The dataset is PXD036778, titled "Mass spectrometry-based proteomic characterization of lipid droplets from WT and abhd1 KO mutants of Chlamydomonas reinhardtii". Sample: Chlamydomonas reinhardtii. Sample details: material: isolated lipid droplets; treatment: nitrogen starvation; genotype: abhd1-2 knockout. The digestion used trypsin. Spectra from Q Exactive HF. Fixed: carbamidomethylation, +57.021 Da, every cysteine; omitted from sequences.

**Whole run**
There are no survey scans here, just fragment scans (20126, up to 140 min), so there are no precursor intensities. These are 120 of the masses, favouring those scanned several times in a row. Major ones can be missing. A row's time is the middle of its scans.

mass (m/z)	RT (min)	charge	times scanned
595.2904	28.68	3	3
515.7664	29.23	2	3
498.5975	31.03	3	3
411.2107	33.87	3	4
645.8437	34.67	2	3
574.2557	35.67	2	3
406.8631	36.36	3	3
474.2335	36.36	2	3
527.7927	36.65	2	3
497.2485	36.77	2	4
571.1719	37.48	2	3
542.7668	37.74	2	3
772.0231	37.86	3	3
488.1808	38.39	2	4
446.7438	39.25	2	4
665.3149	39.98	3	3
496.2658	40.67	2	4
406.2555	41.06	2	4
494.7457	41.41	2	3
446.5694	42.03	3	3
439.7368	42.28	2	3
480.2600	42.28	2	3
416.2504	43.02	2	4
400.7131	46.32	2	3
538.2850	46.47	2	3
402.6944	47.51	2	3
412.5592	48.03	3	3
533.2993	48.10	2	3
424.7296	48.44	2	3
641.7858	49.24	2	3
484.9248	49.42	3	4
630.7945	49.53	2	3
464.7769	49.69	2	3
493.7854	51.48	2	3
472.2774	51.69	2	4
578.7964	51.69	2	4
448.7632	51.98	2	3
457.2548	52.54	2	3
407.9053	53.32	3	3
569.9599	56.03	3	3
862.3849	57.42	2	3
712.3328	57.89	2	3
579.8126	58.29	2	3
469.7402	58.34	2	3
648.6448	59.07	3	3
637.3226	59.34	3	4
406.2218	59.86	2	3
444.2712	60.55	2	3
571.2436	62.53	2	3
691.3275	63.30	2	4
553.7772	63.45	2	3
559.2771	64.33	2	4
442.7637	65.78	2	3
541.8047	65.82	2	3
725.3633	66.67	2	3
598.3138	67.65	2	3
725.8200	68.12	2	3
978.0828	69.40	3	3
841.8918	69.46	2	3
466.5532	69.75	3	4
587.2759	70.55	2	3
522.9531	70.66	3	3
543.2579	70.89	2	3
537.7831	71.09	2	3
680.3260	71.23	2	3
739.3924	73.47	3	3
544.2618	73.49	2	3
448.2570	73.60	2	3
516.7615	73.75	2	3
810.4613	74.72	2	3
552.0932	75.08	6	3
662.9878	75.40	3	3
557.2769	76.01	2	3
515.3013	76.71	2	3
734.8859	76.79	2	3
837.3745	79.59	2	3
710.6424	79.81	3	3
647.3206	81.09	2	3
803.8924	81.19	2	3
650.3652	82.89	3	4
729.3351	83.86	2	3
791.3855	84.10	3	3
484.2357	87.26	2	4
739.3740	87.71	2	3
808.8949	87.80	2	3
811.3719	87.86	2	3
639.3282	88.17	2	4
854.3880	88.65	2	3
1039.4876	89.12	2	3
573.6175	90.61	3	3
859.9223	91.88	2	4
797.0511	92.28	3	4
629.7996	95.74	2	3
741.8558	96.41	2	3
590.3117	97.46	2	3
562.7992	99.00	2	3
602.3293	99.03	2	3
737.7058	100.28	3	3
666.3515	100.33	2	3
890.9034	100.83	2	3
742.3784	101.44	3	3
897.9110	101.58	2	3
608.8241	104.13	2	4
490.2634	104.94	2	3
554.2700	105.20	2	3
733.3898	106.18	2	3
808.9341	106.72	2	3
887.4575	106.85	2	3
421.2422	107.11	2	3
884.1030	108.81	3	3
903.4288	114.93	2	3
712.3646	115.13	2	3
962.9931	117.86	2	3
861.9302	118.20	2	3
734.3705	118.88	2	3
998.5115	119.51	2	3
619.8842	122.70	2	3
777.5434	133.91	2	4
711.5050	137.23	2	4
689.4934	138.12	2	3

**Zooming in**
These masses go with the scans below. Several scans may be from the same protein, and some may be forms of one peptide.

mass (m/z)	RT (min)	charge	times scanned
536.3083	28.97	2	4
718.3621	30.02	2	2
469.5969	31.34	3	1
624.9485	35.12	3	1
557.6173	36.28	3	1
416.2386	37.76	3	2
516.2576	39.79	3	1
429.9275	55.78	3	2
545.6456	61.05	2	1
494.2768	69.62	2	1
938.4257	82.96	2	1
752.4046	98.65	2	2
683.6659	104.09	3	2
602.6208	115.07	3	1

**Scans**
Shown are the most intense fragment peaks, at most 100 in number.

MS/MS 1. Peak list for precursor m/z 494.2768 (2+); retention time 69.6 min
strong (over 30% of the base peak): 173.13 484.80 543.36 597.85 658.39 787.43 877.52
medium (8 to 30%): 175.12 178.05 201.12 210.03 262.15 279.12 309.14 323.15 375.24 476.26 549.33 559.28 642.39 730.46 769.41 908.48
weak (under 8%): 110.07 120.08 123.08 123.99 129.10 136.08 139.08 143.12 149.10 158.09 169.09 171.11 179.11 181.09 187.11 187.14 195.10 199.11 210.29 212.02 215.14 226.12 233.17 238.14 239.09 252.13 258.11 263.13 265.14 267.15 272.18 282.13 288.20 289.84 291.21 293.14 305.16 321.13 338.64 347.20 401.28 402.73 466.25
Top candidate: SLEDAALLR (very strong)
Interpreted peaks: 787.43 y7, 658.39 y6, 543.36 y5, 173.13 a2, 175.12 y1, 201.12 b2, 769.41 y7-H2O, 401.28 y3, 158.09 y1-NH3, 288.20 y2, 258.11 int DAA

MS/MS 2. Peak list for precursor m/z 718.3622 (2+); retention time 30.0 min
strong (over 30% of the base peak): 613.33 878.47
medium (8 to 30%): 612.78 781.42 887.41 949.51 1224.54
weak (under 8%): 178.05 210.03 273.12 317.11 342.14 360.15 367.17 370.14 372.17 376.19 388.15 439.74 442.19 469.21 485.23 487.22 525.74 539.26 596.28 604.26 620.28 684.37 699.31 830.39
Top candidate: DSGGAVAPPAPGPQSK (strong)
Interpreted peaks: 878.47 y9, 613.33 y6, 949.51 y10, 781.42 y8, 388.15 b5, 370.14 b5-H2O, 487.22 b6, 684.37 y7, 439.74 y9^2, 273.12 int SGGA, 317.11 b4, 469.21 b6-H2O, 360.15 a5

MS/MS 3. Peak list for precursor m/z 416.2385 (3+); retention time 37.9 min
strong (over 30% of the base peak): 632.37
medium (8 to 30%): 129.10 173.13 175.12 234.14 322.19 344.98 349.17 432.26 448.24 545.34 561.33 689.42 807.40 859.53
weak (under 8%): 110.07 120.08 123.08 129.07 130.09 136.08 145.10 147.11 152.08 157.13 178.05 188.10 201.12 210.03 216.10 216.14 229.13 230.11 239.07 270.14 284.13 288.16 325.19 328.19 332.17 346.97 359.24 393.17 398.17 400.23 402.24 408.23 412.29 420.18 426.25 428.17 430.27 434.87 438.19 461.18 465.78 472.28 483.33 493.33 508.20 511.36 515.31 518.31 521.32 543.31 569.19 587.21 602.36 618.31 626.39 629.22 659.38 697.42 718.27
Top candidate: NTTAGLKLVDSK (very strong)
Interpreted peaks: 234.14 y2, 561.33 y5, 129.10 y1-H2O, 448.24 y4, 349.17 y3, 689.42 y6, 859.53 y8, 465.78 y9^2, 147.11 y1, 216.14 y2-H2O, 430.27 y8^2, 543.31 y5-H2O, 188.10 a2, 130.09 y1-NH3, 328.19 int LVD, 230.11 int TAG, 216.10 b2, 412.29 int GLKL

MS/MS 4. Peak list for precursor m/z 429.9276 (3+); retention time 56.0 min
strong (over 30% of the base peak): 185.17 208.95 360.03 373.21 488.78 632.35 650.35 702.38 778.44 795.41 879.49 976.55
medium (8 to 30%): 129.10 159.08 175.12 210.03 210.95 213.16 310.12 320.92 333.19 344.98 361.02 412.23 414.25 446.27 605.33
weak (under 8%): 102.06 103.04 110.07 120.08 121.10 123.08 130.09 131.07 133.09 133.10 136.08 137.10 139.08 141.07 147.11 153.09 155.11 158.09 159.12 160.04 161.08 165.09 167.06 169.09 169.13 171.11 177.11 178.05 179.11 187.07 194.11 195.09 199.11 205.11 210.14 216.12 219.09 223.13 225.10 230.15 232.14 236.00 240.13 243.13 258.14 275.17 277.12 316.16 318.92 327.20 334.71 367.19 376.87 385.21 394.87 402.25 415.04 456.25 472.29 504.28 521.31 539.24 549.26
Top candidate: VLVPTKEFVQK (very strong)
Interpreted peaks: 879.49 y7, 488.78 y8^2, 778.44 y6, 976.55 y8, 702.38 int PTKEFV, 185.17 a2, 650.35 y5, 213.16 b2, 129.10 y1-H2O, 521.31 y4, 504.28 y4-NH3, 147.11 y1, 120.08 immonium F, 258.14 y2-NH3, 456.25 int PTKE, 275.17 y2, 327.20 int PTK, 130.09 y1-NH3, 179.11 y3-NH3^2, 102.06 immonium E

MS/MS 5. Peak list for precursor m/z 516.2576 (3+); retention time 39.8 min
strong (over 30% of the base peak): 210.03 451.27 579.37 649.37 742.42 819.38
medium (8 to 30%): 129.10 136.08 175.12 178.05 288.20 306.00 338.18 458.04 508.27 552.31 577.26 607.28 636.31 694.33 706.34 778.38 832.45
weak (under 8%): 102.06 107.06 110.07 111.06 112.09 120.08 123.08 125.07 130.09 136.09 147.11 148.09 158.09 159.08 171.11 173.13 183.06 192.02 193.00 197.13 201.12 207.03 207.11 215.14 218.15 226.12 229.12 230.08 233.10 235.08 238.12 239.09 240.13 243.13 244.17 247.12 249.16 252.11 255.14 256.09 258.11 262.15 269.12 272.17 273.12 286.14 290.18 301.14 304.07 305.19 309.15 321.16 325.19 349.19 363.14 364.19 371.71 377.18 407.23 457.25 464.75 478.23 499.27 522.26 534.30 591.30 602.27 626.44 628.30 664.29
Top candidate: M[+15.9949]KEVDDAYKLYR (very strong)
Interpreted peaks: 451.27 y3, 579.37 y4, 742.42 y5, 175.12 y1, 636.31 y10^2, 136.08 immonium Y, 338.18 y2, 522.26 y8^2, 464.75 y7^2, 301.14 b5-H2O^2, 371.71 y5^2, 158.09 y1-NH3, 407.23 y6^2, 321.16 y2-NH3, 377.18 a3, 112.09 immonium R-NH3, 290.18 y4^2, 102.06 immonium E

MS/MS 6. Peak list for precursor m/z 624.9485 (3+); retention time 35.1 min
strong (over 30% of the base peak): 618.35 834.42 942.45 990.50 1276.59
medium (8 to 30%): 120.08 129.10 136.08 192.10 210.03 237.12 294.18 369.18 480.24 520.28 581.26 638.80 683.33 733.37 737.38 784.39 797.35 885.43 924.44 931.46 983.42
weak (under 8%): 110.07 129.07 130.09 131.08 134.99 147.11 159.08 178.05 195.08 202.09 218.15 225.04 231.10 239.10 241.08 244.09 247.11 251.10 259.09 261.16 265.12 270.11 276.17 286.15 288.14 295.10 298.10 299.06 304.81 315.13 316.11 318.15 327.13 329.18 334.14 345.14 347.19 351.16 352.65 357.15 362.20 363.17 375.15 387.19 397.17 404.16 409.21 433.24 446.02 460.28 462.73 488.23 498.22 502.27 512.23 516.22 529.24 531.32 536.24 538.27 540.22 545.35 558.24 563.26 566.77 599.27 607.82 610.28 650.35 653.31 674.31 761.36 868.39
Top candidate: YTSSSAGSGGSGHSGIADFK (very strong)
Interpreted peaks: 1276.59 y14, 294.18 y2, 737.38 y7, 638.80 y14^2, 237.12 a2, 136.08 immonium Y, 931.46 y9, 120.08 immonium F, 129.10 y1-H2O, 480.24 y4, 650.35 y6, 265.12 b2, 674.31 y15^2, 761.36 y17^2, 247.11 b2-H2O, 334.14 b3-H2O, 610.28 y13^2, 147.11 y1, 329.18 int SGIA, 566.77 y12^2, 538.27 y11^2, 409.21 y3, 130.09 y1-NH3, 276.17 y2-H2O, 110.07 immonium H

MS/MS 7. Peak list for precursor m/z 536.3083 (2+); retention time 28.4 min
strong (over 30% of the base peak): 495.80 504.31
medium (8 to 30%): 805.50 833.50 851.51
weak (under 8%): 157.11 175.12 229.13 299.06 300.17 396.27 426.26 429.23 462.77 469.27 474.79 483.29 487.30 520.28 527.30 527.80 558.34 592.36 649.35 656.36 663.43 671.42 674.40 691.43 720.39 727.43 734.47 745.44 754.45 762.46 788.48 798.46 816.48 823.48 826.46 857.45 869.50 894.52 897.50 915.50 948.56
Top candidate: RPM[+15.9949]LAAVAAR (strong)
Interpreted peaks: 504.31 prec-CH4SO^2, 851.51 y9-CH4SO, 833.50 b9-CH4SO, 762.46 b8-CH4SO, 656.36 b6, 671.42 y7, 826.46 b8, 691.43 b7-CH4SO, 527.80 prec-NH3^2, 558.34 y6, 175.12 y1, 869.50 a9, 592.36 b6-CH4SO, 897.50 b9, 915.50 y9, 527.30 prec-H2O^2, 487.30 y5, 300.17 y3-NH3, 157.11 y1-H2O, 798.46 a8, 229.13 y2-NH3

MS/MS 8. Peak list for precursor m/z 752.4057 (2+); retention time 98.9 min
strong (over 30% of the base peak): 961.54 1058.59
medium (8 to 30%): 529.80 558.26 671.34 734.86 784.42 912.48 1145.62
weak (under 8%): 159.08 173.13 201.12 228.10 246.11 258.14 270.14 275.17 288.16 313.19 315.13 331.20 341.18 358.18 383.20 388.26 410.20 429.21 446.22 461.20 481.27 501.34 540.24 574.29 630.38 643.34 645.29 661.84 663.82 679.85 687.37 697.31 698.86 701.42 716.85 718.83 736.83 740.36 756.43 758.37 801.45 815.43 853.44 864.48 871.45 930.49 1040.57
Top candidate: SASLSPPYAELIQK (very strong)
Interpreted peaks: 1058.59 y9, 961.54 y8, 671.34 int PPYAEL, 1145.62 y10, 529.80 y9^2, 558.26 int PPYAE, 864.48 y7, 574.29 int PYAEL, 701.42 y6, 481.27 y8^2, 228.10 b3-H2O, 1040.57 y9-H2O, 246.11 b3, 501.34 y4, 630.38 y5, 429.21 int PPYA, 341.18 b4-H2O, 687.37 int PYAELI, 461.20 int PYAE, 288.16 int SLS, 446.22 b5, 358.18 int PPY, 159.08 b2, 201.12 int SL, 388.26 y3, 258.14 y2-NH3, 275.17 y2, 173.13 int SL-CO

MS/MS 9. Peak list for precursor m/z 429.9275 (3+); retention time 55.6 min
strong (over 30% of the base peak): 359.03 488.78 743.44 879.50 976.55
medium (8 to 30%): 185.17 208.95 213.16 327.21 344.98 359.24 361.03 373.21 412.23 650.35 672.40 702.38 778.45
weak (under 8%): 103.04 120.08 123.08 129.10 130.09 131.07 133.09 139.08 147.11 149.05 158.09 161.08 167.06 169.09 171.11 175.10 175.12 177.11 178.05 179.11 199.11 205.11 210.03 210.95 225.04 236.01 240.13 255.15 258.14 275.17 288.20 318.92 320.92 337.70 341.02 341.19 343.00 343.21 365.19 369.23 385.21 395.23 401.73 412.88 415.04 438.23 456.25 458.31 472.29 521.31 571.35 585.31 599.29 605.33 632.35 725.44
Same precursor as scan 4 and at about the same time. The peaks in common include scan 4's y1, y2, y4, y5, y6, y7, y8 and y8^2.
Top candidate: VLVPTKEFVQK (very strong)
Interpreted peaks: 488.78 y8^2, 879.50 y7, 976.55 y8, 778.45 y6, 185.17 a2, 702.38 int PTKEFV, 650.35 y5, 213.16 b2, 521.31 y4, 632.35 y5-H2O, 129.10 y1-H2O, 258.14 y2-NH3, 147.11 y1, 456.25 int PTKE, 120.08 immonium F, 130.09 y1-NH3, 275.17 y2, 179.11 y3-NH3^2

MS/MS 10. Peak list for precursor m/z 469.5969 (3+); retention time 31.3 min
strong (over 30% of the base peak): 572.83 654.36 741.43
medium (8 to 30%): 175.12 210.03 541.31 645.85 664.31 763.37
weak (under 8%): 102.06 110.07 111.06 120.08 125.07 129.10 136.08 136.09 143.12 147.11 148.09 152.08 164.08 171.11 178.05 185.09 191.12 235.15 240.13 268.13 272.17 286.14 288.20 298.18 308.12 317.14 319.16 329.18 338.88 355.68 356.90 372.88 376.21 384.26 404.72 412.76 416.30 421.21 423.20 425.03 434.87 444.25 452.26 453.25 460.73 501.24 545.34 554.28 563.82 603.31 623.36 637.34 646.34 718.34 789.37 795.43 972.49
Top candidate: VYTRQDVEKLR (very strong)
Interpreted peaks: 654.36 y10^2, 741.43 y6-H2O, 572.83 y9^2, 763.37 b6, 645.85 y10-NH3^2, 175.12 y1, 136.08 immonium Y, 545.34 y4, 416.30 y3, 235.15 a2, 563.82 y9-H2O^2, 444.25 y7^2, 288.20 y2, 102.06 immonium E

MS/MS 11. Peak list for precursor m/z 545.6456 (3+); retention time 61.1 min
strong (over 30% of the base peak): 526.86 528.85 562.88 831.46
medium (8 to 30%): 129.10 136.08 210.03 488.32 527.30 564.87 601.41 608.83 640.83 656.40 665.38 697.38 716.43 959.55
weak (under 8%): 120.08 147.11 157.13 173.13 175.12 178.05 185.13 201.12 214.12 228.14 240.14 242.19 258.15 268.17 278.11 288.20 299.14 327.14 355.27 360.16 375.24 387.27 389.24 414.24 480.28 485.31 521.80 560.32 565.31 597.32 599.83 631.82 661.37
Top candidate: LKLSSM[+15.9949]KDDLTVLR (very strong)
Interpreted peaks: 831.46 y7, 959.55 y8, 665.38 y12-CH4SO^2, 601.41 y5, 608.83 y11-CH4SO^2, 716.43 y6, 488.32 y4, 697.38 y12^2, 640.83 y11^2, 565.31 y10-CH4SO^2, 597.32 y10^2, 175.12 y1, 480.28 y8^2, 631.82 y11-H2O^2, 387.27 y3, 288.20 y2, 242.19 b2, 355.27 b3

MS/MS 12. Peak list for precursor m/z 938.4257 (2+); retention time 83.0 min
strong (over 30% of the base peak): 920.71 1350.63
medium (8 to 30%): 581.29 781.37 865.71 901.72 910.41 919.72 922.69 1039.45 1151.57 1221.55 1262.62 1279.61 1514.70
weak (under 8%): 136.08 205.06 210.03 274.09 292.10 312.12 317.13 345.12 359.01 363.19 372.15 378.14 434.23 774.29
Top candidate: GM[+15.9949]SAYAQLQEAEFASEK (very strong)
Interpreted peaks: 1350.63 y12, 1151.57 y10, 781.37 y7, 581.29 y5, 1279.61 y11, 910.41 y8, 274.09 b3-H2O, 345.12 b4-H2O, 205.06 b2, 434.23 y4, 363.19 y3, 292.10 b3, 136.08 immonium Y

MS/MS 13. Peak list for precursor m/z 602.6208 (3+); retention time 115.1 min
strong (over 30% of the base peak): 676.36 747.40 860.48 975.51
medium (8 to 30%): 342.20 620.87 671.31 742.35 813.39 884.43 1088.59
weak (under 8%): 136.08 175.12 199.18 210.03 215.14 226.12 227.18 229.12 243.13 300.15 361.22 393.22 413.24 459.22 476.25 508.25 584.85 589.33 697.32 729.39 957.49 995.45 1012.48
Top candidate: LESFYGPQAAAYDAFR (very strong)
Interpreted peaks: 884.43 y8, 813.39 y7, 742.35 y6, 671.31 y5, 393.22 y3, 995.45 y9-NH3, 508.25 y4, 1012.48 y9, 175.12 y1, 215.14 a2, 243.13 b2, 697.32 b6, 136.08 immonium Y, 459.22 b4-H2O
Probable second peptide in the scan: LLDLASLDSVR (2+, m/z 601.34): 227.18 b2, 342.20 b3, 361.22 y3, 476.25 y4, 589.33 y5, 676.36 y6, 747.40 y7, 860.48 y8, 975.51 y9, 1088.59 y10

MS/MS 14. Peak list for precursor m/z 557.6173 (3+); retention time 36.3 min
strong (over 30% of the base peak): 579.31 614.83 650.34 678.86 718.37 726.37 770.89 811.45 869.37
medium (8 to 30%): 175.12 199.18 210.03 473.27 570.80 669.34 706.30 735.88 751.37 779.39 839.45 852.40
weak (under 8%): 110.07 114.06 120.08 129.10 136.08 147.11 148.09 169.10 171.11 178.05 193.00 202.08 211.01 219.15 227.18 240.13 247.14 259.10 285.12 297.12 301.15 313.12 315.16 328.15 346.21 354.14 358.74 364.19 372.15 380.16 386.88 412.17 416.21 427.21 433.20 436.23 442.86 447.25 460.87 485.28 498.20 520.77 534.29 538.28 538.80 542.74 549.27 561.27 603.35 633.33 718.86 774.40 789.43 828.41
Top candidate: [+42.0106]-ASNGAAPDRWSNVKR (very strong)
Interpreted peaks: 678.86 y12^2, 579.31 y9^2, 614.83 y10^2, 770.89 y14-NH3^2, 650.34 y11^2, 779.39 y14^2, 473.27 y7^2, 735.88 y13^2, 175.12 y1, 570.80 y9-NH3^2, 372.15 b4, 603.35 y5, 789.43 y6, 433.20 b9-NH3^2, 202.08 int SN, 354.14 b4-H2O, 259.10 int SNG, 301.15 int SNV, 169.10 int AP, 114.06 b1, 297.12 b3-H2O

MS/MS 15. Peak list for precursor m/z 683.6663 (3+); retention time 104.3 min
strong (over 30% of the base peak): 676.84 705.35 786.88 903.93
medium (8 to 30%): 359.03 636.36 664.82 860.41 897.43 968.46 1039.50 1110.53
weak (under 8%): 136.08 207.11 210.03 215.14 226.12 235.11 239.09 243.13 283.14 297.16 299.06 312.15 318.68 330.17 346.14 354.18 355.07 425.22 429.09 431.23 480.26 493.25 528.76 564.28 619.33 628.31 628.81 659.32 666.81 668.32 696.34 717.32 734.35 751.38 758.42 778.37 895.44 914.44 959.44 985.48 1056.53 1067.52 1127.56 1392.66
Relative to scan 13, this peptide measures about 243.14 Da heavier. Shared peaks include that scan's b2. Shifted by that mass: scan 13's y3 to 636.36 (y5 here), y4 to 751.38 (y6 here), y6 to 985.48 (y8 here), y7 to 1056.53 (y9 here), y8 to 1127.56 (y10 here).
Top candidate: LESFYGPQAAAYDAFRSR (very strong)
Interpreted peaks: 903.93 y16^2, 705.35 y13^2, 786.88 y14^2, 676.84 y12^2, 968.46 y17^2, 1110.53 y10-NH3, 636.36 y5, 860.41 y15^2, 1039.50 y9-NH3, 897.43 y7-NH3, 985.48 y8, 215.14 a2, 1056.53 y9, 243.13 b2, 564.28 y10^2, 1392.66 y13-NH3, 619.33 y5-NH3, 1127.56 y10, 734.35 y6-NH3, 312.15 b3-H2O, 330.17 b3, 959.44 y17-H2O^2, 528.76 y9^2, 696.34 y13-H2O^2, 668.32 y12-NH3^2, 207.11 int SF-CO, 751.38 y6, 778.37 y14-NH3^2, 283.14 int GPQ, 136.08 immonium Y, 226.12 int PQ, 354.18 int GPQA, 235.11 int SF, 628.31 y11^2, 297.16 int PQA, 318.68 y5^2, 493.25 y8^2

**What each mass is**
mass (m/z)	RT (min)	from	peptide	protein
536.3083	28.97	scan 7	RPM[+15.9949]LAAVAAR	BTA1
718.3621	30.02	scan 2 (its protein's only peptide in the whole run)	DSGGAVAPPAPGPQSK	Protein kinase domain-containing protein (A0A2K3DXF0) (rests on one peptide)
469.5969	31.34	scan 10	VYTRQDVEKLR	isocitrate lyase (A8J244)
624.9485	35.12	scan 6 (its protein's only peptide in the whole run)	YTSSSAGSGGSGHSGIADFK	Uncharacterized protein (A0A2K3E4D4) (rests on one peptide)
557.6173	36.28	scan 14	[+42.0106]-ASNGAAPDRWSNVKR	isocitrate lyase (A8J244)
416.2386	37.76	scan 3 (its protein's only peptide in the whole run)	NTTAGLKLVDSK	PSAK (rests on one peptide)
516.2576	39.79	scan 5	M[+15.9949]KEVDDAYKLYR	Succinate dehydrogenase [ubiquinone] iron-sulfur subunit, mitochondrial (A8HX04)
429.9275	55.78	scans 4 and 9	VLVPTKEFVQK	isocitrate lyase (A8J244)
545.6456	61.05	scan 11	LKLSSM[+15.9949]KDDLTVLR	BTA1
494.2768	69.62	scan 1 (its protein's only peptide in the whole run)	SLEDAALLR	IBR domain-containing protein (A0A2K3DT65) (rests on one peptide)
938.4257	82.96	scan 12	GM[+15.9949]SAYAQLQEAEFASEK	isocitrate lyase (A8J244)
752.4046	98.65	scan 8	SASLSPPYAELIQK	BTA1
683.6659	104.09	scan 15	LESFYGPQAAAYDAFRSR	BTA1
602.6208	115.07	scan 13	LESFYGPQAAAYDAFR	BTA1

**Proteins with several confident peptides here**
- Scans 4, 9, 10, 12 and 14: 4 peptides of isocitrate lyase (CHLRE_06g282800v5, A8J244). These scans cover residues 2-27, 185-195 and 356-372 of its 417 residues.
- Scans 7, 8, 11, 13 and 15: 5 peptides of Betaine lipid synthase (BTA1, Q6DN05). These scans cover residues 22-35, 51-68, 74-83 and 616-629 of its 666 residues.